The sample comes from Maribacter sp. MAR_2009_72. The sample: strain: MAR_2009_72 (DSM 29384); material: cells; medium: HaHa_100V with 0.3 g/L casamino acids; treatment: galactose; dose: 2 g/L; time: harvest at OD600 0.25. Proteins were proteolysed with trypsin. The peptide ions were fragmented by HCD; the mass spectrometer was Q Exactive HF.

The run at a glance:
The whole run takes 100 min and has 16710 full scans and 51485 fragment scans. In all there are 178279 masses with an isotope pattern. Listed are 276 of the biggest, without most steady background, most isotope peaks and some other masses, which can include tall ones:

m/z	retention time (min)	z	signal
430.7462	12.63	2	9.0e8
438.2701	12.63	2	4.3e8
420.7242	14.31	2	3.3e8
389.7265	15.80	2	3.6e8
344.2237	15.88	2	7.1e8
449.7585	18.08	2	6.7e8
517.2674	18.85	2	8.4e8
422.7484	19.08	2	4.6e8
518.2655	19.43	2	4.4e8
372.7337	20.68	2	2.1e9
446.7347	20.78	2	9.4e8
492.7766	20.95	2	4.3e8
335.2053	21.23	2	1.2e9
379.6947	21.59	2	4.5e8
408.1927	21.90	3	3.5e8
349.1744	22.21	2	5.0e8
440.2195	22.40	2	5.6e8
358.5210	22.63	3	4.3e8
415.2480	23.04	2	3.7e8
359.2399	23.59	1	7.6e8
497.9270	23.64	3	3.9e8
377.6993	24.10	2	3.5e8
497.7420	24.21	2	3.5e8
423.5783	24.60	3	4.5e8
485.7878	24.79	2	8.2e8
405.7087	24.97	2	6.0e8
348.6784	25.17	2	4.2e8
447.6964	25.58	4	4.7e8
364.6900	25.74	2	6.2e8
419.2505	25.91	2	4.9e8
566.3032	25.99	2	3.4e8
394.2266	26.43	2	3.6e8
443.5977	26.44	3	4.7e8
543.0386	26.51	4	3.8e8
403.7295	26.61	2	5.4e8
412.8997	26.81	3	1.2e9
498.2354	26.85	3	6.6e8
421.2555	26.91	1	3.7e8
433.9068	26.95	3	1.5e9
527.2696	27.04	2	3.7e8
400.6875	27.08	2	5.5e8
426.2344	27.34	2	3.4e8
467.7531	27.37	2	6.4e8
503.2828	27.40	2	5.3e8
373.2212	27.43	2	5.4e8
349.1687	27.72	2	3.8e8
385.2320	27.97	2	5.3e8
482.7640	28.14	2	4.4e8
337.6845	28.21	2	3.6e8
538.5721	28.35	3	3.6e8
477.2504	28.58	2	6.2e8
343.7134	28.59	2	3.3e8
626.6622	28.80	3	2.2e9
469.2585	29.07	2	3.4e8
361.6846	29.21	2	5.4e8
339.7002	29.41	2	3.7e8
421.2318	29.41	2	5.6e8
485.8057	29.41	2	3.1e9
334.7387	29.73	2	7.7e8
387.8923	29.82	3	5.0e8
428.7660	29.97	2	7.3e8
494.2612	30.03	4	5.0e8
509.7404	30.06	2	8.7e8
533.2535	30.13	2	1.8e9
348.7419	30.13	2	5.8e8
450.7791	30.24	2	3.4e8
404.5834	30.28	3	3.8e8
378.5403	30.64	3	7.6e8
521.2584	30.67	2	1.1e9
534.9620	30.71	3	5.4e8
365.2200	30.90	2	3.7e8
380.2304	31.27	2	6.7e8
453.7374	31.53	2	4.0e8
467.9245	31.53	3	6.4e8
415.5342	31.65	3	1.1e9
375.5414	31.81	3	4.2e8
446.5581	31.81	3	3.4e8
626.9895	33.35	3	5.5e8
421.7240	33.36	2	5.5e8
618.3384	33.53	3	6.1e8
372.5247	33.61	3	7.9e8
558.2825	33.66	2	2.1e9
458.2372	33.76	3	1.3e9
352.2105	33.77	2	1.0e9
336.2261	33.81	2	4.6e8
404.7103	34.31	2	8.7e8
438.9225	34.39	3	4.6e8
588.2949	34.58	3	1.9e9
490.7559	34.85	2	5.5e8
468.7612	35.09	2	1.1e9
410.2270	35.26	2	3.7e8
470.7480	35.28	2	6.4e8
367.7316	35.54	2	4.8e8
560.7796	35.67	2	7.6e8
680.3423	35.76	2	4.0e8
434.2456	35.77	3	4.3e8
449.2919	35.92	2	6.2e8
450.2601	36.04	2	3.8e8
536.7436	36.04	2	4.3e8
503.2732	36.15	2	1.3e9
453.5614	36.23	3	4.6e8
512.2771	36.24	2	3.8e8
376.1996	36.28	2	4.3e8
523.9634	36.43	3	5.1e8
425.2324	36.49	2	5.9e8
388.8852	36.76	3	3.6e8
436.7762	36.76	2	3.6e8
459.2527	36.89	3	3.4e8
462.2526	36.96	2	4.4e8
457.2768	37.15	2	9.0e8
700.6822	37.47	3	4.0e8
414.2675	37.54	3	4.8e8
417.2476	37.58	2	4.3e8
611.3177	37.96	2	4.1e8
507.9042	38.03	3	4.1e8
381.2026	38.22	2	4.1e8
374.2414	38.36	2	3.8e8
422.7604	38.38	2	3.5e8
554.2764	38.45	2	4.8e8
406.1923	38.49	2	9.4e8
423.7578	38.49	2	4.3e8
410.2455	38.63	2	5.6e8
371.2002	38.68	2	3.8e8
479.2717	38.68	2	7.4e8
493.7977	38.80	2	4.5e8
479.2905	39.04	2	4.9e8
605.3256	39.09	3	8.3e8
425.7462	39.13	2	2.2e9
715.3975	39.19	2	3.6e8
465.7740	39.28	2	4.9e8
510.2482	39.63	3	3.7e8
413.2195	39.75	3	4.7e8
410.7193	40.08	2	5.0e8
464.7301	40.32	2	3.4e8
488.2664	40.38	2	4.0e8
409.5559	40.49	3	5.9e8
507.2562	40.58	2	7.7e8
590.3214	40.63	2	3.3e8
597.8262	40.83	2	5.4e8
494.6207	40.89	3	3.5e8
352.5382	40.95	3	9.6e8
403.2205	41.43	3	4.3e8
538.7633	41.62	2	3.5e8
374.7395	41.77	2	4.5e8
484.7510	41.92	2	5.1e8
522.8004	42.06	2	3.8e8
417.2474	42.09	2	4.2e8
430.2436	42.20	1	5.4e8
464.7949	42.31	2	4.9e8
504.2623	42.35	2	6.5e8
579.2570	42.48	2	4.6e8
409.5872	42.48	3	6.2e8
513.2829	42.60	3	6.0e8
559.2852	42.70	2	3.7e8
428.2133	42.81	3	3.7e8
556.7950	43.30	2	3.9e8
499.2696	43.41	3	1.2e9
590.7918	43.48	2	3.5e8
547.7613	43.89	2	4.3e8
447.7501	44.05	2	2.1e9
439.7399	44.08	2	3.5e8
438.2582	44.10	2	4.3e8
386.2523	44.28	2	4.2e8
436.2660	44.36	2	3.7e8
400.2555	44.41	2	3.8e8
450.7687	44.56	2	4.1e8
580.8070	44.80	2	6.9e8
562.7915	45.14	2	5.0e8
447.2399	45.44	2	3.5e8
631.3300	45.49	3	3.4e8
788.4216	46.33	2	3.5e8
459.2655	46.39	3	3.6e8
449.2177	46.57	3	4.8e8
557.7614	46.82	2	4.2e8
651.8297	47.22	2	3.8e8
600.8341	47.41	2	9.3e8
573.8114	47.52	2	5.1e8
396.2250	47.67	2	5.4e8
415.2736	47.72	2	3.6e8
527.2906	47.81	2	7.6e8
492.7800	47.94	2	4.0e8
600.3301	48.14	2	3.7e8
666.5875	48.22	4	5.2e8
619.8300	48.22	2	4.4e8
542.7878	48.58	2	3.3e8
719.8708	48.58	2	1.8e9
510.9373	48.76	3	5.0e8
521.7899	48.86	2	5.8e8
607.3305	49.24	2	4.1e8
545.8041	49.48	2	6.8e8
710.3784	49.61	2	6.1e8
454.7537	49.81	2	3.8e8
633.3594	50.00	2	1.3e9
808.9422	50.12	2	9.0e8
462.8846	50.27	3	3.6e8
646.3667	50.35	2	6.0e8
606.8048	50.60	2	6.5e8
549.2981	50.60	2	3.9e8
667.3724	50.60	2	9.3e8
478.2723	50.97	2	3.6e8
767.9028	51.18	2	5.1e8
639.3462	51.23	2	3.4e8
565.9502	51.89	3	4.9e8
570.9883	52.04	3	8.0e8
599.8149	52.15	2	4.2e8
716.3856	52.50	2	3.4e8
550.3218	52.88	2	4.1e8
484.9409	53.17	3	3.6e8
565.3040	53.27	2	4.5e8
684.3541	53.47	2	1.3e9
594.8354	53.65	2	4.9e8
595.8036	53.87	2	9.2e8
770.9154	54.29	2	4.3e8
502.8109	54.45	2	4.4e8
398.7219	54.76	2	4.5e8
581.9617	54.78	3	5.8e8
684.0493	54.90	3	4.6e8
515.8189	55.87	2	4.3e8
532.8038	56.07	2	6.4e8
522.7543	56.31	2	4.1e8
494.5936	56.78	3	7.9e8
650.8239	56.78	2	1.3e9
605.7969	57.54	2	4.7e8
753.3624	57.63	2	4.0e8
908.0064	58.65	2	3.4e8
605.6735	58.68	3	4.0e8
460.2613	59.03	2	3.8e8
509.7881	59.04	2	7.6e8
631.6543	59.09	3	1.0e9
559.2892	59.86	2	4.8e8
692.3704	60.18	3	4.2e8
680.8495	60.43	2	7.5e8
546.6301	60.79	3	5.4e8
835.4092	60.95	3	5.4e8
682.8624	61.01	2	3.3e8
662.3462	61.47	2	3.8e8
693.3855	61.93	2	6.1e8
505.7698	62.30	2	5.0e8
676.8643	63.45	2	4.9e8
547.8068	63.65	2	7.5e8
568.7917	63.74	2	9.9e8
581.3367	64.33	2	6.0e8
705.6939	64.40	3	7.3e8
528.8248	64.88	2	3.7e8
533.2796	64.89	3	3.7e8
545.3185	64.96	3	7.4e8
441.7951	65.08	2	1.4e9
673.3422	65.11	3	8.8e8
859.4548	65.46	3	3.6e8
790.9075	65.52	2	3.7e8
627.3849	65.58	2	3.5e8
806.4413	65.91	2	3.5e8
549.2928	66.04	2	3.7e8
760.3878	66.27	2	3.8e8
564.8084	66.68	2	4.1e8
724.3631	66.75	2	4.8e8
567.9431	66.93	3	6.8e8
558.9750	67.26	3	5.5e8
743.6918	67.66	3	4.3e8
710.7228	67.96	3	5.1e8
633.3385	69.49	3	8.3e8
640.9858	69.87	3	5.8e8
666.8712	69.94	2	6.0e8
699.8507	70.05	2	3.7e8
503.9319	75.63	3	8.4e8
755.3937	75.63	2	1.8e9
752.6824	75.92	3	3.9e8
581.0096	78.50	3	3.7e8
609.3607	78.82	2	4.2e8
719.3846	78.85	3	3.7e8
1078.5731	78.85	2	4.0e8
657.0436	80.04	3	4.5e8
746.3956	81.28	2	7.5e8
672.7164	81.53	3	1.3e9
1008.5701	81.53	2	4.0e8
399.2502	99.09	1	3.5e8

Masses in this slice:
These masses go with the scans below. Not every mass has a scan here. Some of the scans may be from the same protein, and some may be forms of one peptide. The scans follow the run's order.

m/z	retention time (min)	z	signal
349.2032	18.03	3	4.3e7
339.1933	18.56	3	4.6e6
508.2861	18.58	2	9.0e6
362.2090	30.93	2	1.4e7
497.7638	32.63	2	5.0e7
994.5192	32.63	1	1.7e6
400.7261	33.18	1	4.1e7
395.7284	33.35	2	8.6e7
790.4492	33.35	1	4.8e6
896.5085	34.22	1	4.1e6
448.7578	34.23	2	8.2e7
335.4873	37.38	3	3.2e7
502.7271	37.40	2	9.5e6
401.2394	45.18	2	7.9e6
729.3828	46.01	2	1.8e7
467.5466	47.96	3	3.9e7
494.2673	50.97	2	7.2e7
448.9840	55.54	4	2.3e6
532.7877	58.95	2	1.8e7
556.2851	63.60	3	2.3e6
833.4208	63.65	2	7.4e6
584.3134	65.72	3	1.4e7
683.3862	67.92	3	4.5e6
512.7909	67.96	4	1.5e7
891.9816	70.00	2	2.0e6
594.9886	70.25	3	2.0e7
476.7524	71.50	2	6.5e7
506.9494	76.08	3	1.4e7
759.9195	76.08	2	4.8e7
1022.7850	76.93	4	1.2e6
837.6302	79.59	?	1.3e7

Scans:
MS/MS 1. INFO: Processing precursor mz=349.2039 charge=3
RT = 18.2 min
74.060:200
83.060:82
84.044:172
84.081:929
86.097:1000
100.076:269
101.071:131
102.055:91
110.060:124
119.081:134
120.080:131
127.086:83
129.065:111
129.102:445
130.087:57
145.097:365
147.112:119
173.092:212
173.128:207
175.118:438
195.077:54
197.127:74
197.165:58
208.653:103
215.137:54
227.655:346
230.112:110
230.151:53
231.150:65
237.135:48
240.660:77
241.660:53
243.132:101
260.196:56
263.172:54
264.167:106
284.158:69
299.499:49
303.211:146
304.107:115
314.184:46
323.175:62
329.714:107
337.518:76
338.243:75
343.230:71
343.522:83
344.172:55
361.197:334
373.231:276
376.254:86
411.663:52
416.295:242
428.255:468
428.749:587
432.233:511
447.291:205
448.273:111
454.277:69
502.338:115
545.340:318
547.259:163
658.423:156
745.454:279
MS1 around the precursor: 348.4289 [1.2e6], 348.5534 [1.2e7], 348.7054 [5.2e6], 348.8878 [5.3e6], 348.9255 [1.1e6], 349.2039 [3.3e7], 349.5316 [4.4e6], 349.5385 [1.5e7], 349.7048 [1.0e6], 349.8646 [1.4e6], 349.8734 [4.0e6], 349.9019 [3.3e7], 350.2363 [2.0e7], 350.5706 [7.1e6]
Peak identities: 86.097 -> imm L/I | 84.081 -> imm K-17 | 428.749 -> y7-17(2+) | 428.255 -> y7-18(2+) | 175.118 -> y1 | 145.097 -> a2 | 545.340 -> y4 | 745.454 -> y6 | 373.231 -> y6(2+) | 416.295 -> y3 | 173.092 -> b2 | 74.060 -> imm T | 84.044 -> imm E-18 | 658.423 -> y5 | 303.211 -> y2 | 101.071 -> imm Q | 230.112 -> TQ internal | 329.714 -> y5(2+) | 264.167 -> y4-18(2+) | 208.653 -> y3(2+) | 243.132 -> LE internal | 102.055 -> imm E | 215.137 -> LE-28 internal
Sequence: ATQSLEIKR
Reliability: 0.99
From: Carbamoyl-phosphate synthase large subunit (SAMN05192540_3443, A0A1H4TE00, Maribacter dokdonensis)

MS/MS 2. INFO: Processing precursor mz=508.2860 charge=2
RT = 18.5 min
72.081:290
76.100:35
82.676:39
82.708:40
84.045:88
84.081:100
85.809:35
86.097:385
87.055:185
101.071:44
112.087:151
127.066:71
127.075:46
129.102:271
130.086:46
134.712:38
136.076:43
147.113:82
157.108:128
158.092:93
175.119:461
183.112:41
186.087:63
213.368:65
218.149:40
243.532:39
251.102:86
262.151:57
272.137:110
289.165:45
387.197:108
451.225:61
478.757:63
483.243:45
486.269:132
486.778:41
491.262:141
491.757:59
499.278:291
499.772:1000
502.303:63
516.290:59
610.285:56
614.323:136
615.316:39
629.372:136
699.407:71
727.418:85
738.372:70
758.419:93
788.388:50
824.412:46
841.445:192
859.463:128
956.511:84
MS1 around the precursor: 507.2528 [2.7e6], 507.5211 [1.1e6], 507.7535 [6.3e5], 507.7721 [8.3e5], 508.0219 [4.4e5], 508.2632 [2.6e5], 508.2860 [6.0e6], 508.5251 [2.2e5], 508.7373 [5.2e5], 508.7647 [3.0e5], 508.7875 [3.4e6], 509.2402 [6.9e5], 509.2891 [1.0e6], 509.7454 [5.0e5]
Peak identities: 499.772 -> precursor-17(2+) | 175.119 -> y1 | 86.097 -> imm L/I | 499.278 -> precursor-18(2+) | 841.445 -> b7 | 87.055 -> imm N | 112.087 -> imm R-17 | 614.323 -> b5 | 629.372 -> y5 | 859.463 -> y7 | 157.108 -> y1-18 | 272.137 -> y2-17 | 387.197 -> b3 | 158.092 -> y1-17 | 758.419 -> y6 | 84.045 -> imm E-18 | 727.418 -> b6 | 516.290 -> y4 | 824.412 -> b7-17 | 289.165 -> y2
Sequence: RTELNINR
Reliability: 0.99
From: Carbamoyl-phosphate synthase large subunit (SAMN05192540_3443, A0A1H4TE00, Maribacter dokdonensis)

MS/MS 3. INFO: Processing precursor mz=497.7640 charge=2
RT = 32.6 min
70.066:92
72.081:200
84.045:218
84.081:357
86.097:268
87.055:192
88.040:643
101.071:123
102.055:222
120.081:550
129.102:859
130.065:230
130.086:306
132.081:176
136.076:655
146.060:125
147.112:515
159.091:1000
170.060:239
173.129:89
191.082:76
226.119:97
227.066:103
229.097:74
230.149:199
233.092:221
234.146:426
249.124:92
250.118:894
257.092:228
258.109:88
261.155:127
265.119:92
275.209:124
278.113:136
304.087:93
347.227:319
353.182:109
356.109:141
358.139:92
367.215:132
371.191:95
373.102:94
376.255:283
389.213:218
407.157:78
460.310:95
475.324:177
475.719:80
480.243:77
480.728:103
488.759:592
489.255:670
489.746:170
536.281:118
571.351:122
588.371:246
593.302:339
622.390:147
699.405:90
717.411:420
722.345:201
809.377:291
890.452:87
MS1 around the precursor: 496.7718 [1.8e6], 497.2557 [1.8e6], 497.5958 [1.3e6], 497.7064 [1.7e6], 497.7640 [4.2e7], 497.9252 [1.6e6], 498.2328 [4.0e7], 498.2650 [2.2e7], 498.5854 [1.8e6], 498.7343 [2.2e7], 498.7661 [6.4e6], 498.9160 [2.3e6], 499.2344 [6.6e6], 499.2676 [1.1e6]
Peak identities: 250.118 -> a2 | 129.102 -> y1-18 | 489.255 -> precursor-17(2+) | 136.076 -> imm Y | 488.759 -> precursor-18(2+) | 147.112 -> y1 | 234.146 -> y2 | 717.411 -> y6 | 84.081 -> imm K-17 | 347.227 -> y3 | 130.086 -> y1-17 | 86.097 -> imm L/I | 588.371 -> y5 | 102.055 -> imm E | 84.045 -> imm E-18 | 87.055 -> a1 | 278.113 -> b2 | 101.071 -> imm Q | 571.351 -> y5-17 | 353.182 -> EQI-18 internal | 371.191 -> EQI internal | 460.310 -> y4 | 699.405 -> y6-18 | 407.157 -> b3
Sequence: NYEQIISK
Reliability: 0.99
From: Carbamoyl-phosphate synthase large subunit (SAMN05192540_3443, A0A1H4TE00, Maribacter dokdonensis)
Looks chimeric with: WSEGFGANK (2+), giving 261.155 -> y2 | 389.213 -> y4 | 536.281 -> y5 | 593.302 -> y6 | 722.345 -> y7 | 809.377 -> y8

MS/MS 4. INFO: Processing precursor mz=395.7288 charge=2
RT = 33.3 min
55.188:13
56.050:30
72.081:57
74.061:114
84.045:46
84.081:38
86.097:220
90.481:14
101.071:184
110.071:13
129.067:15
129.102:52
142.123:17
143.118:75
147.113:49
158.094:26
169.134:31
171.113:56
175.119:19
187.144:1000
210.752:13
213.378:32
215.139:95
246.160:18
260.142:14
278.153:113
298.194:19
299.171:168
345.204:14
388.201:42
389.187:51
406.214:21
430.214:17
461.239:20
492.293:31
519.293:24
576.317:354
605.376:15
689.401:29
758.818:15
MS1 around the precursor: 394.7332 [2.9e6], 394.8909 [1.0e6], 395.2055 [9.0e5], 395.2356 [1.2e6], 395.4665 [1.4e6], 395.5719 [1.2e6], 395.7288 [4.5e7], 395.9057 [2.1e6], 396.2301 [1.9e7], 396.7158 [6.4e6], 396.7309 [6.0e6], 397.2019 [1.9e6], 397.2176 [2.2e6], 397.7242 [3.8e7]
Peak identities: 187.144 -> a2 | 576.317 -> y5 | 86.097 -> imm L/I | 101.071 -> imm Q | 299.171 -> GLQ internal | 74.061 -> a1 | 278.153 -> y2 | 215.139 -> b2 | 143.118 -> LG-28 internal | 171.113 -> LG internal | 129.102 -> y1-18 | 389.187 -> y3-17 | 147.113 -> y1 | 84.045 -> imm Q-17 | 388.201 -> y3-18 | 84.081 -> imm K-17 | 689.401 -> y6 | 519.293 -> y4 | 406.214 -> y3 | 430.214 -> GLQM internal | 345.204 -> y6(2+) | 260.142 -> y2-18
Sequence: TLGLQMK
Reliability: 0.99
From: Carbamoyl-phosphate synthase large subunit (SAMN05192540_3443, A0A1H4TE00, Maribacter dokdonensis)

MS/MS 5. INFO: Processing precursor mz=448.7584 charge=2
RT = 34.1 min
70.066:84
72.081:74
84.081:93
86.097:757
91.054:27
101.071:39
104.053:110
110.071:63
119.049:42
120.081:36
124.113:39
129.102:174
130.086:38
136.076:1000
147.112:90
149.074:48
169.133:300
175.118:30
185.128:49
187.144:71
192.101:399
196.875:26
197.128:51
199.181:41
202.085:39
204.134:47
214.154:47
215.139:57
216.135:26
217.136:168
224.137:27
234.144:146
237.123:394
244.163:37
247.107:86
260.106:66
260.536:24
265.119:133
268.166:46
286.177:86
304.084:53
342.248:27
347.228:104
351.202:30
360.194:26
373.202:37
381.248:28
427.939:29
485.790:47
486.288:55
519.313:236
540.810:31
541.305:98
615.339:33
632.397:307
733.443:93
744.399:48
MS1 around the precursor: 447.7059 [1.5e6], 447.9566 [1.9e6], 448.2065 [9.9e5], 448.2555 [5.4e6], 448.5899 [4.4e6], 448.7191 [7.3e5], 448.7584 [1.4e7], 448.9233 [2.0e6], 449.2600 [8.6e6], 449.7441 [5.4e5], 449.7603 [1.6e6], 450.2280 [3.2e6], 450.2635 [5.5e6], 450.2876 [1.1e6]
Peak identities: 136.076 -> imm Y | 86.097 -> imm L/I | 237.123 -> a2 | 632.397 -> y6 | 519.313 -> y5 | 129.102 -> y1-18 | 234.144 -> y2 | 265.119 -> b2 | 347.228 -> y3 | 733.443 -> y7 | 84.081 -> imm K-17 | 147.112 -> y1 | 247.107 -> b2-18 | 286.177 -> TIA internal | 187.144 -> TI-28 internal | 215.139 -> TI internal | 197.128 -> TI-18 internal | 185.128 -> IA internal | 268.166 -> TIA-18 internal | 130.086 -> y1-17 | 216.135 -> y2-18 | 360.194 -> b3-18
Sequence: YTIATLSK
Reliability: 0.99
From: Carbamoyl-phosphate synthase large subunit (SAMN05192540_3443, A0A1H4TE00, Maribacter dokdonensis)

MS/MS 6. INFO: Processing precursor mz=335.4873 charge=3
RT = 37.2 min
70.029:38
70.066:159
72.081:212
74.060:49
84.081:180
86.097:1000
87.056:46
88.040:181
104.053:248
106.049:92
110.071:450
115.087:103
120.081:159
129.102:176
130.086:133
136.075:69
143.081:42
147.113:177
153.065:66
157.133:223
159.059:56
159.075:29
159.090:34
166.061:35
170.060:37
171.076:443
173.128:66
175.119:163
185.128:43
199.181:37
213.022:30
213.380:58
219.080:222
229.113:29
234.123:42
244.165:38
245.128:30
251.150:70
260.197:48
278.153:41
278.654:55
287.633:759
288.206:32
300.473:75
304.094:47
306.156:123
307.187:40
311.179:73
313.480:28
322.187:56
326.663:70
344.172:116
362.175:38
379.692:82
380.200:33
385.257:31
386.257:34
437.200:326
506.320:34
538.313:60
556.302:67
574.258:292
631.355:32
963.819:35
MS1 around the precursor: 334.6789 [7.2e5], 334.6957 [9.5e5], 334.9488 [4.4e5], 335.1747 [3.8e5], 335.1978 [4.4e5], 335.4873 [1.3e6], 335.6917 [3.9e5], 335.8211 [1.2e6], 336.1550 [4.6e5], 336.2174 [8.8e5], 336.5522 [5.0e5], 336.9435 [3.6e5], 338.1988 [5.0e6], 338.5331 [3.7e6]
Peak identities: 86.097 -> imm L/I | 287.633 -> y4(2+) | 110.071 -> imm H | 437.200 -> y3 | 574.258 -> y4 | 104.053 -> imm M | 157.133 -> AI-28 internal | 219.080 -> a2 | 88.040 -> a1 | 175.119 -> y1 | 306.156 -> y2 | 344.172 -> y5(2+) | 379.692 -> y6(2+) | 251.150 -> IH internal | 322.187 -> AIH internal | 185.128 -> AI internal
Sequence: DMAIHMMR
Reliability: 0.99
From: a variant or close relative of Carbamoyl-phosphate synthase large subunit (SAMN05192540_3443, A0A1H4TE00, Maribacter dokdonensis)

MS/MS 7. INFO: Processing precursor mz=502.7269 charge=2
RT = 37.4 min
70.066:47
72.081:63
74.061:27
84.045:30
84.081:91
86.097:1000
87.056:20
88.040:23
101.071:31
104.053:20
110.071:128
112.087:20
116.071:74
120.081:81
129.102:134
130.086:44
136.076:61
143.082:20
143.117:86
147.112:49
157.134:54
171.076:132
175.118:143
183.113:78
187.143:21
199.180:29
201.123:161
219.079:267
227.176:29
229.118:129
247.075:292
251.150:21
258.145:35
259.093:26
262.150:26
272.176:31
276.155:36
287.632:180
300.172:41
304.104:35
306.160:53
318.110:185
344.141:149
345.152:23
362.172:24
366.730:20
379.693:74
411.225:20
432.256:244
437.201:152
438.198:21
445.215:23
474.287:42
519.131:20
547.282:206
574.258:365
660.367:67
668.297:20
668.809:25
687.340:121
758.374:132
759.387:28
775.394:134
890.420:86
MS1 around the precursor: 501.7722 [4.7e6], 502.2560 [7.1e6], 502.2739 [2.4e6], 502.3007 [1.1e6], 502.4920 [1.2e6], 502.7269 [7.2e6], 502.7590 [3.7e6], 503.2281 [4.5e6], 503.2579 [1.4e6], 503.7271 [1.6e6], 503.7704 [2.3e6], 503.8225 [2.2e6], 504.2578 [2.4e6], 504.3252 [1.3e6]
Same neutral mass as scan 6, in a different charge state and at about the same time. The peaks in common include scan 6's y1, y2, y3, y4, y4(2+) and y6(2+).
Peak identities: 86.097 -> imm L/I | 574.258 -> y4 | 247.075 -> b2 | 219.079 -> a2 | 318.110 -> b3 | 287.632 -> y4(2+) | 437.201 -> y3 | 175.118 -> y1 | 758.374 -> y6 | 110.071 -> imm H | 687.340 -> y5 | 379.693 -> y6(2+) | 306.160 -> y2 | 445.215 -> y7(2+) | 88.040 -> a1 | 251.150 -> IH internal | 104.053 -> imm M | 112.087 -> imm R-17
Sequence: DMAIHMMR
Reliability: 0.99
From: a variant or close relative of Carbamoyl-phosphate synthase large subunit (SAMN05192540_3443, A0A1H4TE00, Maribacter dokdonensis)
Looks chimeric with: IDDIDGISR (2+), giving 229.118 -> b2 | 262.150 -> y2 | 432.256 -> y4 | 547.282 -> y5 | 660.367 -> y6 | 775.394 -> y7 | 890.420 -> y8

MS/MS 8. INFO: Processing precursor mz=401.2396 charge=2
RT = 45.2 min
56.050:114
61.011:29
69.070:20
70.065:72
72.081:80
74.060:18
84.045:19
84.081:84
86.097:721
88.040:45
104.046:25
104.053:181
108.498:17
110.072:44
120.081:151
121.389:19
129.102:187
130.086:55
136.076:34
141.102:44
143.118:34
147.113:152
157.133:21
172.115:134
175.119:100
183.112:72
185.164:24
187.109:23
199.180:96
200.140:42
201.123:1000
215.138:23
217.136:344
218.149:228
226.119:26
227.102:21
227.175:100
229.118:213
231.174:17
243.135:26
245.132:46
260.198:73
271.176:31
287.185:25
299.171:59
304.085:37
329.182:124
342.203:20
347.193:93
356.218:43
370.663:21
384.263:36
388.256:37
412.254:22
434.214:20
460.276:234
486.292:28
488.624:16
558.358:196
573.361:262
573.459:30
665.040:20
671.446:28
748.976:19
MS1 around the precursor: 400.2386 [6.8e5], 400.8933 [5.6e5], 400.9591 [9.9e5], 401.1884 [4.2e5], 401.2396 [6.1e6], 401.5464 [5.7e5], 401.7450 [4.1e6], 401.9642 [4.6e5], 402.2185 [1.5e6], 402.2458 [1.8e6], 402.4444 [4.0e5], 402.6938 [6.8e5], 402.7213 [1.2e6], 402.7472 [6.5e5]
Peak identities: 201.123 -> a2 | 86.097 -> imm L/I | 573.361 -> y5 | 460.276 -> y4 | 218.149 -> y2 | 229.118 -> b2 | 129.102 -> y1-18 | 147.113 -> y1 | 329.182 -> y3-18 | 227.175 -> LL internal | 199.180 -> LL-28 internal | 347.193 -> y3 | 84.081 -> imm K-17 | 130.086 -> y1-17 | 88.040 -> a1 | 356.218 -> LLE internal | 200.140 -> y2-18 | 243.135 -> LE internal | 287.185 -> y5(2+) | 215.138 -> LE-28 internal | 342.203 -> b3 | 84.045 -> imm E-18
Sequence: DLLLEAK
Reliability: 0.95
From: Carbamoyl-phosphate synthase large subunit (SAMN05192540_3443, A0A1H4TE00, Maribacter dokdonensis)

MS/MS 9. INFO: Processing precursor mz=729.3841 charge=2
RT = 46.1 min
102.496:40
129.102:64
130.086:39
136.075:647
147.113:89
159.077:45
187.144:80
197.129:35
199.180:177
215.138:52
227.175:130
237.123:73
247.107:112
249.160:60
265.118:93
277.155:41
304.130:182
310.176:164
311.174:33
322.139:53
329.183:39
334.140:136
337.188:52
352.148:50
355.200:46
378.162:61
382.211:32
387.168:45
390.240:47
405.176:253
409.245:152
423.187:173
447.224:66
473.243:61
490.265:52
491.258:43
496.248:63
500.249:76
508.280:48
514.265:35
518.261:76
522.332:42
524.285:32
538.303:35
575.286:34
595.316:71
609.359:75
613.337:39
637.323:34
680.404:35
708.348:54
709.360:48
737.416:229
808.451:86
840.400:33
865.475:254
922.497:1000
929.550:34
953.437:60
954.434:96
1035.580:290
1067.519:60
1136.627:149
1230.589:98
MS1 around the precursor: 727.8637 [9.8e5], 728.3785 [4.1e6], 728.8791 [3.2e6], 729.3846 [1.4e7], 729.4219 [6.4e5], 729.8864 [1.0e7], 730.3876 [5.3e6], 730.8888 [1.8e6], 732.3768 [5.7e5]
Peak identities: 922.497 -> y10 | 136.075 -> imm Y | 1035.580 -> y11 | 865.475 -> y9 | 405.176 -> b4-18 | 737.416 -> y7 | 304.130 -> b3-18 | 423.187 -> b4 | 310.176 -> y2 | 409.245 -> y3 | 1136.627 -> y12 | 334.140 -> SYT-18 internal | 247.107 -> YT-18 internal | 265.118 -> YT internal | 147.113 -> y1 | 808.451 -> y8 | 187.144 -> TL-28 internal | 518.261 -> b5-18 | 609.359 -> y5 | 237.123 -> YT-28 internal | 129.102 -> y1-18 | 322.139 -> b3 | 215.138 -> TL internal | 352.148 -> SYT internal | 159.077 -> b2 | 522.332 -> y4 | 130.086 -> y1-17 | 329.183 -> TLGG internal | 197.129 -> TL-18 internal | 575.286 -> b6-18
Sequence: ASYTLGGAGASIVYK
Reliability: 0.99
From: Carbamoyl-phosphate synthase large subunit (SAMN05192540_3443, A0A1H4TE00, Maribacter dokdonensis)

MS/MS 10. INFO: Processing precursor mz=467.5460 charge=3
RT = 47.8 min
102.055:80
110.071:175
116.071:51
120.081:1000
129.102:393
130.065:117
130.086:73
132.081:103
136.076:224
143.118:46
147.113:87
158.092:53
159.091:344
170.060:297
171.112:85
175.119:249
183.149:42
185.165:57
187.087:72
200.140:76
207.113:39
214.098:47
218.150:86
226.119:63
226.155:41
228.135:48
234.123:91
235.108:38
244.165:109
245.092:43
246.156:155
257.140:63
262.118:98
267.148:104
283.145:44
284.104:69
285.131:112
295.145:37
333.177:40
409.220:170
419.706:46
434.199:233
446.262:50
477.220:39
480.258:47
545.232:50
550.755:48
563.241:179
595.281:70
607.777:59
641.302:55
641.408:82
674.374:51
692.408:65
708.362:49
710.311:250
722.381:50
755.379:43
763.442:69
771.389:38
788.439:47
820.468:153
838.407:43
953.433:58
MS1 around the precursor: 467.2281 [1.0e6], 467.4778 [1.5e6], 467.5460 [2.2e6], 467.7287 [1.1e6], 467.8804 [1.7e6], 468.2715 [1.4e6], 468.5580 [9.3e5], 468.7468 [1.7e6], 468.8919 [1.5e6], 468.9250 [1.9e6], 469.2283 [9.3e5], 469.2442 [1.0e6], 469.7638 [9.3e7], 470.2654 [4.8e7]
Peak identities: 120.081 -> imm F | 159.091 -> imm W | 710.311 -> y6 | 175.119 -> y1 | 434.199 -> y4 | 563.241 -> y5 | 102.055 -> imm E | 284.104 -> b2-17 | 607.777 -> y10(2+) | 953.433 -> y8 | 158.092 -> y1-17 | 545.232 -> y5-18 | 550.755 -> y9(2+) | 419.706 -> y7(2+) | 838.407 -> y7 | 477.220 -> y8(2+)
Sequence: WNFDKFEGSDR
Reliability: 0.99
From: Carbamoyl-phosphate synthase large subunit (SAMN05192540_3443, A0A1H4TE00, Maribacter dokdonensis)

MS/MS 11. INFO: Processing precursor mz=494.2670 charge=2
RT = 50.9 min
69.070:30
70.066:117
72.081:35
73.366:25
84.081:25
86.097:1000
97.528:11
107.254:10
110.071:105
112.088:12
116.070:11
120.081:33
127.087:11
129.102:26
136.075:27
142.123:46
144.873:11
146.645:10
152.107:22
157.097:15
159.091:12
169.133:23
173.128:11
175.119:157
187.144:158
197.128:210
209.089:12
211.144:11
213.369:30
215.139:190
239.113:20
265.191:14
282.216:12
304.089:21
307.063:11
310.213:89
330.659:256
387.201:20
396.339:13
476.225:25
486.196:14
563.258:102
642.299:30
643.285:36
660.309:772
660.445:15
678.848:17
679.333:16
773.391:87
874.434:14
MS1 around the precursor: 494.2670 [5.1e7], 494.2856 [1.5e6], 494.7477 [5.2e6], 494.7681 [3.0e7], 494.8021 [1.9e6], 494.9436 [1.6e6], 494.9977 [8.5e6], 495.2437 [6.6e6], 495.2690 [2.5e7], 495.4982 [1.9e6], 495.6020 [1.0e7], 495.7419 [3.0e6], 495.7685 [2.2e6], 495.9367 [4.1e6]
Peak identities: 86.097 -> imm L/I | 660.309 -> y5 | 330.659 -> y5(2+) | 197.128 -> b2-18 | 215.139 -> b2 | 187.144 -> a2 | 175.119 -> y1 | 70.066 -> imm P | 563.258 -> y4 | 310.213 -> b3-18 | 773.391 -> y6 | 643.285 -> y5-17 | 642.299 -> y5-18 | 476.225 -> y3 | 387.201 -> y6(2+) | 874.434 -> y7 | 486.196 -> PSWD internal | 112.088 -> imm R-17 | 159.091 -> imm W | 211.144 -> IP internal
Sequence: LTIPSWDR
Reliability: 0.99
From: Carbamoyl-phosphate synthase large subunit (SAMN05192540_3443, A0A1H4TE00, Maribacter dokdonensis)

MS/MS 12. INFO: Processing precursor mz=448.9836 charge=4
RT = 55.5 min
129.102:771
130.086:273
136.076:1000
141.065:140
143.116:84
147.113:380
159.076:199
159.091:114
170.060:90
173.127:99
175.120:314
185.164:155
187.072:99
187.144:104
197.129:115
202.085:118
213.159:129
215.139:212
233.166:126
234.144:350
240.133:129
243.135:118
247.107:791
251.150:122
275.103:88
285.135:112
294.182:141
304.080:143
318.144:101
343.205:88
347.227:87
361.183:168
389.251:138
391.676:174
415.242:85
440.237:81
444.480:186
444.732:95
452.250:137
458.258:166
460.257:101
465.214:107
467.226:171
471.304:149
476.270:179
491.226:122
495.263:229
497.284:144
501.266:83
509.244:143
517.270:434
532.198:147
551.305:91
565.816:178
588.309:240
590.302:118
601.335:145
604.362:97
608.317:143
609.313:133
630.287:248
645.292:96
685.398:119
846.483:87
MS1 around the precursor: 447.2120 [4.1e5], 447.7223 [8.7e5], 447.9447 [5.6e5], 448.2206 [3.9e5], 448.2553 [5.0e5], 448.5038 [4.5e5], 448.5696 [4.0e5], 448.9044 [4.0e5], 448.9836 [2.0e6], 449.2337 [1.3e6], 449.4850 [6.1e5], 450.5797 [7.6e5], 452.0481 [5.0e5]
Peak identities: 136.076 -> imm Y | 129.102 -> y1-18 | 147.113 -> y1 | 234.144 -> y2 | 130.086 -> y1-17 | 444.480 -> precursor-18(4+) | 476.270 -> y4 | 565.816 -> y9(2+) | 391.676 -> b6-18(2+) | 458.258 -> y11(3+) | 532.198 -> b4-18 | 497.284 -> y8(2+) | 465.214 -> b7-18(2+) | 604.362 -> y5 | 645.292 -> b5-18 | 444.732 -> precursor-17(4+) | 275.103 -> b2-17 | 846.483 -> y7 | 347.227 -> y3 | 415.242 -> y10(3+) | 501.266 -> y12(3+)
Sequence: QYEELHFLEKEISK
Reliability: 0.99
From: Carbamoyl-phosphate synthase large subunit (SAMN05192540_3443, A0A1H4TE00, Maribacter dokdonensis)

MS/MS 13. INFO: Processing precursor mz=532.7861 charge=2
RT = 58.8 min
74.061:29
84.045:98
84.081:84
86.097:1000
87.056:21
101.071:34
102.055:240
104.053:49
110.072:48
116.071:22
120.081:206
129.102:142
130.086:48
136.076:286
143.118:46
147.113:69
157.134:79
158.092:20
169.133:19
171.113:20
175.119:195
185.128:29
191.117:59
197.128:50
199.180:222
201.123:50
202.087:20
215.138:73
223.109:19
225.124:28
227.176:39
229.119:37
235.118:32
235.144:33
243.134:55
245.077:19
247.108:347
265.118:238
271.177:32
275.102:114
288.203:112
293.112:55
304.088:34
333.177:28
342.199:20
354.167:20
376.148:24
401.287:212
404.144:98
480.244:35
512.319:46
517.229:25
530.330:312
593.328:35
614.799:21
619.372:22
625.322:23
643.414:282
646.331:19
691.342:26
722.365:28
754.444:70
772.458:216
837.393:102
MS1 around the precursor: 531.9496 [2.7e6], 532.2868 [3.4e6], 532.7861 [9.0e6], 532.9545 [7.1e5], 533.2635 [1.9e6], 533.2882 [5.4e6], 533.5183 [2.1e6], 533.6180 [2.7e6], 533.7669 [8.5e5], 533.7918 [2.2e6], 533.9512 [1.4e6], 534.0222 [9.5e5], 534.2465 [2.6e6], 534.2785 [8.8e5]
Peak identities: 86.097 -> imm L/I | 530.330 -> y4 | 136.076 -> imm Y | 643.414 -> y5 | 102.055 -> a1 | 265.118 -> a2 | 199.180 -> LL-28 internal | 772.458 -> y6 | 401.287 -> y3 | 175.119 -> y1 | 275.102 -> b2-18 | 288.203 -> y2 | 84.045 -> imm E-18 | 404.144 -> b3-18 | 215.138 -> EL-28 internal | 754.444 -> y6-18 | 293.112 -> b2 | 243.134 -> EL internal | 512.319 -> y4-18 | 227.176 -> LL internal | 271.177 -> y2-17 | 225.124 -> EL-18 internal | 517.229 -> b4-18 | 158.092 -> y1-17
Sequence: EYELELLR
Reliability: 0.99
From: Carbamoyl-phosphate synthase large subunit (SAMN05192540_3443, A0A1H4TE00, Maribacter dokdonensis)

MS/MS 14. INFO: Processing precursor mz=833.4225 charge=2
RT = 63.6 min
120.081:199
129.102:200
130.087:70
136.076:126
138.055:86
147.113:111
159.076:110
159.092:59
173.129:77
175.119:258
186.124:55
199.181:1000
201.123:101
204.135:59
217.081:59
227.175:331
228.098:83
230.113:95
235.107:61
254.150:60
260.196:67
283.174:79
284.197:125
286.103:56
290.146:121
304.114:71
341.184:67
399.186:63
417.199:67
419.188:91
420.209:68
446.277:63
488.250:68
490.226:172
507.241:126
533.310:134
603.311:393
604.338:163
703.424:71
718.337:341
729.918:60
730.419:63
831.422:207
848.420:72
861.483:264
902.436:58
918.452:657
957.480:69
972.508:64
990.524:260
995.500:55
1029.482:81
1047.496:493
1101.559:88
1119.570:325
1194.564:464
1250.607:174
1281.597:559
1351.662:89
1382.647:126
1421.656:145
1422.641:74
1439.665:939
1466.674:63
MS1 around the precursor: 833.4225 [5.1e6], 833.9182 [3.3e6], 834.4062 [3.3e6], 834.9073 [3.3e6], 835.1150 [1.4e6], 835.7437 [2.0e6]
Peak identities: 199.181 -> a2 | 1439.665 -> y13 | 918.452 -> y8 | 1281.597 -> y11 | 1047.496 -> y9 | 1194.564 -> y10 | 603.311 -> y5 | 718.337 -> y6 | 227.175 -> b2 | 175.119 -> y1 | 831.422 -> y7 | 120.081 -> imm F | 490.226 -> y4 | 1421.656 -> y13-18 | 1382.647 -> y12 | 284.197 -> b3 | 290.146 -> y2 | 159.076 -> GT internal | 419.188 -> y3 | 1029.482 -> y9-18 | 1422.641 -> y13-17 | 235.107 -> SF internal | 217.081 -> ES internal
Sequence: ILGTSFESLDLAEDR
Reliability: 0.50
Close rivals: IIGTSFESLDLAEDR, probability 0.50
The sequence fits with Ile and with Leu.
From: a variant or close relative of Carbamoyl-phosphate synthase large subunit (SAMN05192540_3443, A0A1H4TE00, Maribacter dokdonensis)
Looks chimeric with: LSDTMEEGTVASWLK (2+), giving 147.113 -> y1 | 201.123 -> b2 | 260.196 -> y2 | 417.199 -> b4 | 446.277 -> y3 | 533.310 -> y4 | 861.483 -> y8 | 990.524 -> y9 | 1119.570 -> y10 | 1250.607 -> y11 | 1351.662 -> y12

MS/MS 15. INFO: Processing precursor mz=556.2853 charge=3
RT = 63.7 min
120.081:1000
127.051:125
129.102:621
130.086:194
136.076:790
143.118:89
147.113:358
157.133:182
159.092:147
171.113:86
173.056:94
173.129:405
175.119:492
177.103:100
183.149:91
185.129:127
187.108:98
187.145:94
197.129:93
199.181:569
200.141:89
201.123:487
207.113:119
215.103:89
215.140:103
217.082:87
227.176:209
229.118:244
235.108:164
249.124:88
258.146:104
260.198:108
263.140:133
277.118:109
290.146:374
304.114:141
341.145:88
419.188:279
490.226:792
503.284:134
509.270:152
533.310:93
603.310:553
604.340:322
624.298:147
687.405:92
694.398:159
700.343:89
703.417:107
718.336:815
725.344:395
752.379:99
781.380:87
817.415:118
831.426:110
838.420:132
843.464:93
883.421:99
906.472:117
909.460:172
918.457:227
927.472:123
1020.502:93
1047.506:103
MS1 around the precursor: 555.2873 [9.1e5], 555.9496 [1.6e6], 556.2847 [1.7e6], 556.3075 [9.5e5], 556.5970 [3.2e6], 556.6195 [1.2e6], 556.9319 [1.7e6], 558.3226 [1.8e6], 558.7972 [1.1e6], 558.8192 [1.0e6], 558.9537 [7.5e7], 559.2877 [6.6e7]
Peak identities: 120.081 -> imm F | 718.336 -> y6 | 490.226 -> y4 | 199.181 -> a2 | 603.310 -> y5 | 175.119 -> y1 | 290.146 -> y2 | 419.188 -> y3 | 918.457 -> y8 | 227.176 -> b2 | 817.415 -> b8-18 | 831.426 -> y7
Sequence: IIGTSFESLDLAEDR selected as M+1
Reliability: 0.70
Close rivals: ILGTSFESLDLAEDR selected as M+1, probability 0.30
The sequence fits with Ile and with Leu.
From: a variant or close relative of Carbamoyl-phosphate synthase large subunit (SAMN05192540_3443, A0A1H4TE00, Maribacter dokdonensis)

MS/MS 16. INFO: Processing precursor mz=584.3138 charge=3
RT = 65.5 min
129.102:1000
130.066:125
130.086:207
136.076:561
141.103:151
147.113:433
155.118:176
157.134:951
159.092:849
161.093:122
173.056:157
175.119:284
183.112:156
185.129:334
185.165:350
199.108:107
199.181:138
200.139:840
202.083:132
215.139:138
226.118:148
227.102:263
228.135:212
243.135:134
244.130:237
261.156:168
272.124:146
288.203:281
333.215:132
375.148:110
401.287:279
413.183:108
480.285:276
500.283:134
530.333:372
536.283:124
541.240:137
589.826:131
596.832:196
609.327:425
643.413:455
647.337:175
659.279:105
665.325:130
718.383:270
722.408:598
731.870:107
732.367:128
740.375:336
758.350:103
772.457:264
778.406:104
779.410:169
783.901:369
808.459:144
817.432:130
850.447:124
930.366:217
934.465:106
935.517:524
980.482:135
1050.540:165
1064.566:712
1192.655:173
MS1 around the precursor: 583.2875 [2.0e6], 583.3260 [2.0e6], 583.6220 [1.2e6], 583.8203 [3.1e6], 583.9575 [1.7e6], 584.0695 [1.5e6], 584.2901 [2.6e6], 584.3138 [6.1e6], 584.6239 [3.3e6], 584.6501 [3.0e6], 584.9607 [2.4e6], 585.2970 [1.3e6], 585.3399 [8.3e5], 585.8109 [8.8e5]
Compared with scan 13, this peptide measures about 686.36 Da heavier. Shared peaks include that scan's y1, y2, y3, y4, y5 and y6.
Peak identities: 157.134 -> a2 | 159.092 -> imm W | 1064.566 -> y8 | 136.076 -> imm Y | 935.517 -> y7 | 643.413 -> y5 | 530.333 -> y4 | 783.901 -> y12(2+) | 185.129 -> b2 | 175.119 -> y1 | 288.203 -> y2 | 401.287 -> y3 | 718.383 -> y11(2+) | 772.457 -> y6 | 596.832 -> y9(2+) | 1192.655 -> y9 | 215.139 -> EL-28 internal | 243.135 -> EL internal | 732.367 -> b12(2+) | 375.148 -> MGW internal
Sequence: ALMGWKEYELELLR
Reliability: 0.99
From: Carbamoyl-phosphate synthase large subunit (SAMN05192540_3443, A0A1H4TE00, Maribacter dokdonensis)
Looks chimeric with: NIPEWQMAIEFQNK (3+), giving 147.113 -> y1 | 228.135 -> b2 | 261.156 -> y2 | 536.283 -> y4 | 665.325 -> y5 | 778.406 -> y6 | 980.482 -> y8

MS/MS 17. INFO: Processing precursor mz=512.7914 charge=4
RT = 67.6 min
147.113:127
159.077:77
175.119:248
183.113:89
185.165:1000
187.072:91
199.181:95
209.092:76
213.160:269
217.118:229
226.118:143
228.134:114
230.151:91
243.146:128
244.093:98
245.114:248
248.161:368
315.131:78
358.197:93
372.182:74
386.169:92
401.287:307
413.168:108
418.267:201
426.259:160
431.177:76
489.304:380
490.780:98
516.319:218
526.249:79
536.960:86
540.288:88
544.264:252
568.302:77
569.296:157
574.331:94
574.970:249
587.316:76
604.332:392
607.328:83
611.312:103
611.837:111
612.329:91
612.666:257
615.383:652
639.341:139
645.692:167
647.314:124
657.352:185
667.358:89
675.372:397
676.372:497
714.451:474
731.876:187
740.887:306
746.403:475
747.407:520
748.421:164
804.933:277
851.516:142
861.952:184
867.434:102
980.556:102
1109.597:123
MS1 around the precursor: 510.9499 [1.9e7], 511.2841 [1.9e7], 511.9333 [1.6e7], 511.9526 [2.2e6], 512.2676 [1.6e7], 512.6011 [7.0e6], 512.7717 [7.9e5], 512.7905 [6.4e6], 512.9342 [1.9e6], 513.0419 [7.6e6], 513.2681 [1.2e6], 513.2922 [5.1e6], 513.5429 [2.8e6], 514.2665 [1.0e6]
Peak identities: 185.165 -> a2 | 615.383 -> y5 | 676.372 -> y11(2+) | 714.451 -> y6 | 401.287 -> y3 | 740.887 -> y12(2+) | 804.933 -> y13(2+) | 213.160 -> b2 | 612.666 -> y15(3+) | 574.970 -> y14(3+) | 175.119 -> y1 | 516.319 -> y4 | 731.876 -> y12-18(2+) | 861.952 -> y14(2+) | 645.692 -> y16(3+) | 426.259 -> y7(2+) | 851.516 -> y7 | 243.146 -> NK internal | 1109.597 -> y9 | 228.134 -> IN internal | 611.837 -> y10(2+) | 980.556 -> y8 | 490.780 -> y8(2+) | 667.358 -> y11-18(2+) | 536.960 -> y13(3+)
Sequence: IVINKEELEEHVVDLLR
Reliability: 0.99
From: a variant or close relative of Carbamoyl-phosphate synthase large subunit (SAMN05192540_3443, A0A1H4TE00, Maribacter dokdonensis)

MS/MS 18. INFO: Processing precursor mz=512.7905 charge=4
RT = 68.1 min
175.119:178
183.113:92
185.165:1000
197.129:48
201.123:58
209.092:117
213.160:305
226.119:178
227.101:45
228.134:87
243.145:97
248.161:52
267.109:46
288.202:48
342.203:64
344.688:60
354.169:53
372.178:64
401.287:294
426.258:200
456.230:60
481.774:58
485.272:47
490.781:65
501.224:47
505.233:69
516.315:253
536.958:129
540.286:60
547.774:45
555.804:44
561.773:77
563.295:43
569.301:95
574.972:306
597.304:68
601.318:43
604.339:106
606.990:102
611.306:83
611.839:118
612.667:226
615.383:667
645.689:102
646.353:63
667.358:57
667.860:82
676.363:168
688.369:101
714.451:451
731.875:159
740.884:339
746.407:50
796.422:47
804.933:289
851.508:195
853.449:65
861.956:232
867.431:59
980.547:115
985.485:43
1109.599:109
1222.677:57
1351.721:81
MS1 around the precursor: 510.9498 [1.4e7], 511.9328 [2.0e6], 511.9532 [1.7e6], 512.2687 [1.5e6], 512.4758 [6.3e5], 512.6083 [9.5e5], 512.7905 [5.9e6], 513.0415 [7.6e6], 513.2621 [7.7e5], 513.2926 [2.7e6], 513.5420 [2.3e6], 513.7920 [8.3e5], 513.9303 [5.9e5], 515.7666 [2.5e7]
Same precursor as scan 17. Shared peaks include scan 17's y11(2+), y12(2+), y13(2+), y13(3+), y14(2+), y14(3+), y15(3+) and y16(3+).
Peak identities: 185.165 -> a2 | 615.383 -> y5 | 714.451 -> y6 | 740.884 -> y12(2+) | 574.972 -> y14(3+) | 213.160 -> b2 | 401.287 -> y3 | 804.933 -> y13(2+) | 516.315 -> y4 | 861.956 -> y14(2+) | 612.667 -> y15(3+) | 426.258 -> y7(2+) | 851.508 -> y7 | 175.119 -> y1 | 676.363 -> y11(2+) | 731.875 -> y12-18(2+) | 536.958 -> y13(3+) | 611.839 -> y10(2+) | 980.547 -> y8 | 1109.599 -> y9 | 645.689 -> y16(3+) | 243.145 -> NK internal | 228.134 -> IN internal | 667.860 -> y11-18(2+)+i | 1351.721 -> y11 | 490.781 -> y8(2+) | 853.449 -> y14-17(2+) | 342.203 -> DLL internal | 372.178 -> EEL internal | 481.774 -> y8-18(2+) | 1222.677 -> y10 | 667.358 -> y11-18(2+) | 354.169 -> EEL-18 internal | 288.202 -> y2 | 485.272 -> INKE internal | 796.422 -> y13-17(2+) | 267.109 -> EH internal
Sequence: IVINKEELEEHVVDLLR
Reliability: 0.99
From: a variant or close relative of Carbamoyl-phosphate synthase large subunit (SAMN05192540_3443, A0A1H4TE00, Maribacter dokdonensis)

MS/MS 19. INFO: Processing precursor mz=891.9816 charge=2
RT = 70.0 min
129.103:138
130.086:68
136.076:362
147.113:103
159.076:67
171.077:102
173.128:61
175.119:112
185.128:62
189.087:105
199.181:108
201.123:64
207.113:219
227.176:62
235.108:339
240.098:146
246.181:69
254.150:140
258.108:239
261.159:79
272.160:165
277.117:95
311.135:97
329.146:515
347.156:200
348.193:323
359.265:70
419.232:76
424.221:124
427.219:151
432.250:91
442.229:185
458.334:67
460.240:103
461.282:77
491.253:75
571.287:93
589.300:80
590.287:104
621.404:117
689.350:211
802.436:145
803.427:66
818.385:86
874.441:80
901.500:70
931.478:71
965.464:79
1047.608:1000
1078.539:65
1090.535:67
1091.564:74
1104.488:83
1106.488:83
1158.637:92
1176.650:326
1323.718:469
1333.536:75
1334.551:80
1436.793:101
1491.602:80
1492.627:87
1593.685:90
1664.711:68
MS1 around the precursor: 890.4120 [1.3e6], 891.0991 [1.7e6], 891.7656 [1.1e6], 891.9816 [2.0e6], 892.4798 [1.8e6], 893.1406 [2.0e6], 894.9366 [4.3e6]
Peak identities: 1047.608 -> y9 | 329.146 -> b4-18 | 1323.718 -> y11 | 136.076 -> imm Y | 1176.650 -> y10 | 258.108 -> b3-18 | 689.350 -> PTLDYV internal | 347.156 -> b4 | 442.229 -> b5-18 | 272.160 -> SAL internal | 427.219 -> PTLD internal | 254.150 -> SAL-18 internal | 129.103 -> y1-18 | 189.087 -> b2 | 460.240 -> b5 | 147.113 -> y1 | 171.077 -> b2-18 | 1436.793 -> y12 | 277.117 -> FE internal | 1158.637 -> y10-18 | 589.300 -> b6-18 | 261.159 -> LF internal | 419.232 -> SALF internal | 491.253 -> LDYV internal | 359.265 -> y3 | 246.181 -> y2 | 130.086 -> y1-17 | 458.334 -> y4 | 159.076 -> SA internal | 185.128 -> AL internal
Sequence: STSALFEPTLDYVIVK
Reliability: 0.99
From: Carbamoyl-phosphate synthase large subunit (SAMN05192540_3443, A0A1H4TE00, Maribacter dokdonensis)

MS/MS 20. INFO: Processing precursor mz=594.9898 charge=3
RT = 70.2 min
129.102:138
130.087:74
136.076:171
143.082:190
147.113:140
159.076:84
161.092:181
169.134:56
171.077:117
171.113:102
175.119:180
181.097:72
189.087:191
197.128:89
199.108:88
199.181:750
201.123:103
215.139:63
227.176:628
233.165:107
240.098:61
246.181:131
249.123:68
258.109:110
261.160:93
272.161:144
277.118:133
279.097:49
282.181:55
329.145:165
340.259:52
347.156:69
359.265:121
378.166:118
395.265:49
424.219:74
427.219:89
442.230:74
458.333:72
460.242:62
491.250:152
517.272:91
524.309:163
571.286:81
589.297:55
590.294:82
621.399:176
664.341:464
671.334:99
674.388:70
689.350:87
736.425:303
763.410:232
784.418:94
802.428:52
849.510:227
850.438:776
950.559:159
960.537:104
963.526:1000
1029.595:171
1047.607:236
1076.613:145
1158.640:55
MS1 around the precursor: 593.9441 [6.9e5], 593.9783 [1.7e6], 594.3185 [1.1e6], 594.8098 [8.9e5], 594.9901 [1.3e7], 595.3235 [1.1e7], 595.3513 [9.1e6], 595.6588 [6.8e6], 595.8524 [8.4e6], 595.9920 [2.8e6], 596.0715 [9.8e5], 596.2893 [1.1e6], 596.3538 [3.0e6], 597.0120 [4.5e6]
Same neutral mass as scan 19, in a different charge state and at about the same time. Recurring here: that scan's b2, b4, b5, y1, y2, y3, y4 and y9.
Peak identities: 736.425 -> y6 | 1047.607 -> y9 | 849.510 -> y7 | 189.087 -> b2 | 161.092 -> a2 | 621.399 -> y5 | 136.076 -> imm Y | 1029.595 -> y9-18 | 329.145 -> b4-18 | 524.309 -> y9(2+) | 950.559 -> y8 | 491.250 -> LDYV internal | 272.161 -> SAL internal | 147.113 -> y1 | 129.102 -> y1-18 | 246.181 -> y2 | 359.265 -> y3 | 378.166 -> DYV internal | 171.077 -> b2-18 | 258.109 -> b3-18 | 427.219 -> PTLD internal | 689.350 -> PTLDYV internal | 442.230 -> b5-18 | 130.087 -> y1-17 | 458.333 -> y4 | 347.156 -> b4 | 460.242 -> b5 | 1158.640 -> y10-18 | 589.297 -> b6-18
Sequence: STSALFEPTLDYVIVK
Reliability: 0.99
From: Carbamoyl-phosphate synthase large subunit (SAMN05192540_3443, A0A1H4TE00, Maribacter dokdonensis)

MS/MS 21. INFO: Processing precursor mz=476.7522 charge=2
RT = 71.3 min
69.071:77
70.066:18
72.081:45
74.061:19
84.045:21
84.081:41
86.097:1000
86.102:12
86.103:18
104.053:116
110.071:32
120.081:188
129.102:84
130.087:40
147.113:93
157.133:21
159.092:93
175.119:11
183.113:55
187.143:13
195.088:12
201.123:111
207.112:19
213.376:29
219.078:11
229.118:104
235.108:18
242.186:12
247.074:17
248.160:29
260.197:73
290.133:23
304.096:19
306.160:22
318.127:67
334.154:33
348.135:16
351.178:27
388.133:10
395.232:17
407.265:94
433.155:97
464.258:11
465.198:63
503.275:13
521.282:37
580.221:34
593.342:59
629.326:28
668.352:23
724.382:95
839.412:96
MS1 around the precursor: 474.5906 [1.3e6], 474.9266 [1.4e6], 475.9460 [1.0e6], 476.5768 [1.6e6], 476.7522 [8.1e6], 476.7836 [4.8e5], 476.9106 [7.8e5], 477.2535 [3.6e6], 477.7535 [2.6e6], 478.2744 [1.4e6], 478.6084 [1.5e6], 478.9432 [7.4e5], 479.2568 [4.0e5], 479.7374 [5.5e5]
Peak identities: 86.097 -> imm L/I | 120.081 -> imm F | 104.053 -> imm M | 201.123 -> a2 | 229.118 -> b2 | 433.155 -> DMW internal | 839.412 -> y6 | 724.382 -> y5 | 407.265 -> y3 | 159.092 -> imm W | 147.113 -> y1 | 129.102 -> y1-18 | 260.197 -> y2 | 318.127 -> MW internal | 465.198 -> MWF internal | 593.342 -> y4 | 84.081 -> imm K-17 | 130.087 -> y1-17 | 580.221 -> DMWF internal | 334.154 -> WF internal | 290.133 -> MW-28 internal | 306.160 -> WF-28 internal | 247.074 -> DM internal | 242.186 -> y2-18 | 219.078 -> DM-28 internal
Sequence: IDMWFLK
Reliability: 0.99
From: Carbamoyl-phosphate synthase large subunit (SAMN05192540_3443, A0A1H4TE00, Maribacter dokdonensis)
Looks chimeric with: HGVGLGFMSFFTK (3+), giving 195.088 -> b2 | 248.160 -> y2 | 351.178 -> b4 | 395.232 -> y3 | 464.258 -> b5 | 521.282 -> b6 | 629.326 -> y5 | 668.352 -> b7

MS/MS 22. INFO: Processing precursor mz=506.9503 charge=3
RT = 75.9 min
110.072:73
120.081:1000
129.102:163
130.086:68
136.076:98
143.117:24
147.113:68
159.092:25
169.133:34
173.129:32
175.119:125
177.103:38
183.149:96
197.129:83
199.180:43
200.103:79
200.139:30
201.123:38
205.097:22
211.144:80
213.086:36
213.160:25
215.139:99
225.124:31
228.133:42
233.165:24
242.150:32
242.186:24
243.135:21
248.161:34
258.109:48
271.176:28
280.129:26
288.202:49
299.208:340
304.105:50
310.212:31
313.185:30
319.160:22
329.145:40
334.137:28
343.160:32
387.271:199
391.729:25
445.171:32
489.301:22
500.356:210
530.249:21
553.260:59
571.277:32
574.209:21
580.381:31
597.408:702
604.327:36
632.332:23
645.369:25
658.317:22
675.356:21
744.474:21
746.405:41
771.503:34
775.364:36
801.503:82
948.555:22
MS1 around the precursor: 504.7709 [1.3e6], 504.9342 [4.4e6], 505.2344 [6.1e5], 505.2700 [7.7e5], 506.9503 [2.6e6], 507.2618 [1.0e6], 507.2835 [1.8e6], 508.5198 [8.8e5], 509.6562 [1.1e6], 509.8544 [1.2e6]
Peak identities: 120.081 -> imm F | 597.408 -> y5 | 299.208 -> y5(2+) | 500.356 -> y4 | 387.271 -> y3 | 175.119 -> y1 | 215.139 -> a2 | 183.149 -> PL-28 internal | 801.503 -> y7 | 211.144 -> PL internal | 200.103 -> AQ internal | 553.260 -> b5-18 | 288.202 -> y2 | 258.109 -> QE internal | 329.145 -> AQE internal | 177.103 -> FG-28 internal | 775.364 -> b7 | 571.277 -> b5 | 310.212 -> PLV internal | 580.381 -> y5-17 | 225.124 -> b2-18 | 313.185 -> IAQ internal | 334.137 -> EFG internal | 271.176 -> y2-17 | 213.160 -> LV internal | 205.097 -> FG internal | 243.135 -> b2 | 744.474 -> y6
Sequence: EIAQEFGFPLVIR
Reliability: 0.99
From: Carbamoyl-phosphate synthase large subunit (SAMN05192540_3443, A0A1H4TE00, Maribacter dokdonensis)

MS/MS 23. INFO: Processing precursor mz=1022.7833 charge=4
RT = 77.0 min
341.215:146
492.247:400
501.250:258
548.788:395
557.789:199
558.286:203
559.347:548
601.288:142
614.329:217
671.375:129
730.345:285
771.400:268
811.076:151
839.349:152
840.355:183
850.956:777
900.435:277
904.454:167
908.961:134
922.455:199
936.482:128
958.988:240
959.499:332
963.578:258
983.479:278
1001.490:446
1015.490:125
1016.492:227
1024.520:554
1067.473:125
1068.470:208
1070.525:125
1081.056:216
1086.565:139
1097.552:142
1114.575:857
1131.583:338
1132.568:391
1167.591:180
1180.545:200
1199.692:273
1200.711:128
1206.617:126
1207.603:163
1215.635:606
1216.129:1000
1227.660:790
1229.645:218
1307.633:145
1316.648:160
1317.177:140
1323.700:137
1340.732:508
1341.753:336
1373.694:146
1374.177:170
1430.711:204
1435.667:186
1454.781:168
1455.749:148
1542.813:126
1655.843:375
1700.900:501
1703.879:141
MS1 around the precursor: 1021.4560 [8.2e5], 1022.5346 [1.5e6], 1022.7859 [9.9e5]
Peak identities: 1216.129 -> y22(2+)+i | 1114.575 -> b10 | 1227.660 -> b11 | 850.956 -> y15(2+) | 1215.635 -> y22(2+) | 1024.520 -> y18(2+) | 559.347 -> y5 | 1340.732 -> b12 | 1700.900 -> y15 | 1001.490 -> b9 | 492.247 -> b9-18(2+) | 548.788 -> b10-18(2+) | 1655.843 -> b15 | 1131.583 -> y20(2+) | 983.479 -> b9-18 | 900.435 -> b8 | 1199.692 -> y10 | 771.400 -> b7 | 501.250 -> b9(2+) | 963.578 -> y8 | 958.988 -> y17(2+) | 614.329 -> b11(2+) | 1081.056 -> y19(2+) | 557.789 -> b10(2+) | 1454.781 -> b13 | 1307.633 -> y24-17(2+) | 1097.552 -> b10-17 | 601.288 -> b5 | 1323.700 -> b12-17 | 1542.813 -> y28(2+) | 1206.617 -> y22-18(2+) | 1015.490 -> y18-18(2+)
Sequence: SLREDGIETILINSNPATIMTDPSMADHVYLKPLTTK selected as M+3
Reliability: 0.85
Close rivals: something else, probability 0.15
From: Carbamoyl-phosphate synthase large subunit (SAMN05192540_3443, A0A1H4TE00, Maribacter dokdonensis)

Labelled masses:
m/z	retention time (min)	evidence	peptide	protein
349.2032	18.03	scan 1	ATQSLEIKR	Carbamoyl-phosphate synthase large subunit (A0A1H4TE00)
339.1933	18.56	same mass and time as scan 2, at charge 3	RTELNINR	Carbamoyl-phosphate synthase large subunit (A0A1H4TE00)
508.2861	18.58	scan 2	RTELNINR	Carbamoyl-phosphate synthase large subunit (A0A1H4TE00)
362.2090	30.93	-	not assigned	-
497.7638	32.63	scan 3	NYEQIISK	Carbamoyl-phosphate synthase large subunit (A0A1H4TE00)
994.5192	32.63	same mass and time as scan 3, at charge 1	NYEQIISK	Carbamoyl-phosphate synthase large subunit (A0A1H4TE00)
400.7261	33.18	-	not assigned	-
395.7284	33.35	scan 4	TLGLQMK	Carbamoyl-phosphate synthase large subunit (A0A1H4TE00)
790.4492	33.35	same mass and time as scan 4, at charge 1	TLGLQMK	Carbamoyl-phosphate synthase large subunit (A0A1H4TE00)
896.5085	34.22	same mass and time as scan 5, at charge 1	YTIATLSK	Carbamoyl-phosphate synthase large subunit (A0A1H4TE00)
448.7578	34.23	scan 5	YTIATLSK	Carbamoyl-phosphate synthase large subunit (A0A1H4TE00)
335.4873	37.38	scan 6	DMAIHMMR	a variant or close relative of Carbamoyl-phosphate synthase large subunit (A0A1H4TE00)
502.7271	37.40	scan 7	DMAIHMMR	a variant or close relative of Carbamoyl-phosphate synthase large subunit (A0A1H4TE00)
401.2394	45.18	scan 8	DLLLEAK	Carbamoyl-phosphate synthase large subunit (A0A1H4TE00)
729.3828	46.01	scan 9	ASYTLGGAGASIVYK	Carbamoyl-phosphate synthase large subunit (A0A1H4TE00)
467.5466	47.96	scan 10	WNFDKFEGSDR	Carbamoyl-phosphate synthase large subunit (A0A1H4TE00)
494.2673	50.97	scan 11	LTIPSWDR	Carbamoyl-phosphate synthase large subunit (A0A1H4TE00)
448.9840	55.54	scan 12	QYEELHFLEKEISK	Carbamoyl-phosphate synthase large subunit (A0A1H4TE00)
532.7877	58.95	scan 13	EYELELLR	Carbamoyl-phosphate synthase large subunit (A0A1H4TE00)
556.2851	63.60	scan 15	IIGTSFESLDLAEDR selected as M+1 (I or L uncertain)	a variant or close relative of Carbamoyl-phosphate synthase large subunit (A0A1H4TE00)
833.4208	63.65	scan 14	ILGTSFESLDLAEDR (I or L uncertain)	a variant or close relative of Carbamoyl-phosphate synthase large subunit (A0A1H4TE00)
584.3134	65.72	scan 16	ALMGWKEYELELLR	Carbamoyl-phosphate synthase large subunit (A0A1H4TE00)
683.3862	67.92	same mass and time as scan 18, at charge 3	IVINKEELEEHVVDLLR	a variant or close relative of Carbamoyl-phosphate synthase large subunit (A0A1H4TE00)
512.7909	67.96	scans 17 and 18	IVINKEELEEHVVDLLR	a variant or close relative of Carbamoyl-phosphate synthase large subunit (A0A1H4TE00)
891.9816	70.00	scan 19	STSALFEPTLDYVIVK	Carbamoyl-phosphate synthase large subunit (A0A1H4TE00)
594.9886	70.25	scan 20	STSALFEPTLDYVIVK	Carbamoyl-phosphate synthase large subunit (A0A1H4TE00)
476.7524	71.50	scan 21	IDMWFLK	Carbamoyl-phosphate synthase large subunit (A0A1H4TE00)
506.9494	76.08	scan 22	EIAQEFGFPLVIR	Carbamoyl-phosphate synthase large subunit (A0A1H4TE00)
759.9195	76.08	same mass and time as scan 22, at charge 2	EIAQEFGFPLVIR	Carbamoyl-phosphate synthase large subunit (A0A1H4TE00)
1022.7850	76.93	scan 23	SLREDGIETILINSNPATIMTDPSMADHVYLKPLTTK selected as M+3	Carbamoyl-phosphate synthase large subunit (A0A1H4TE00)
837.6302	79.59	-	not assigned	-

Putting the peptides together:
- Scans 1, 2, 3, 4, 5, 6, 7, 8, 9, 10, 11, 12, 13, 14, 15, 16, 17, 18, 19, 20, 21, 22 and 23: 20 peptides of Carbamoyl-phosphate synthase large subunit (SAMN05192540_3443, A0A1H4TE00, Maribacter dokdonensis) or of its close relatives.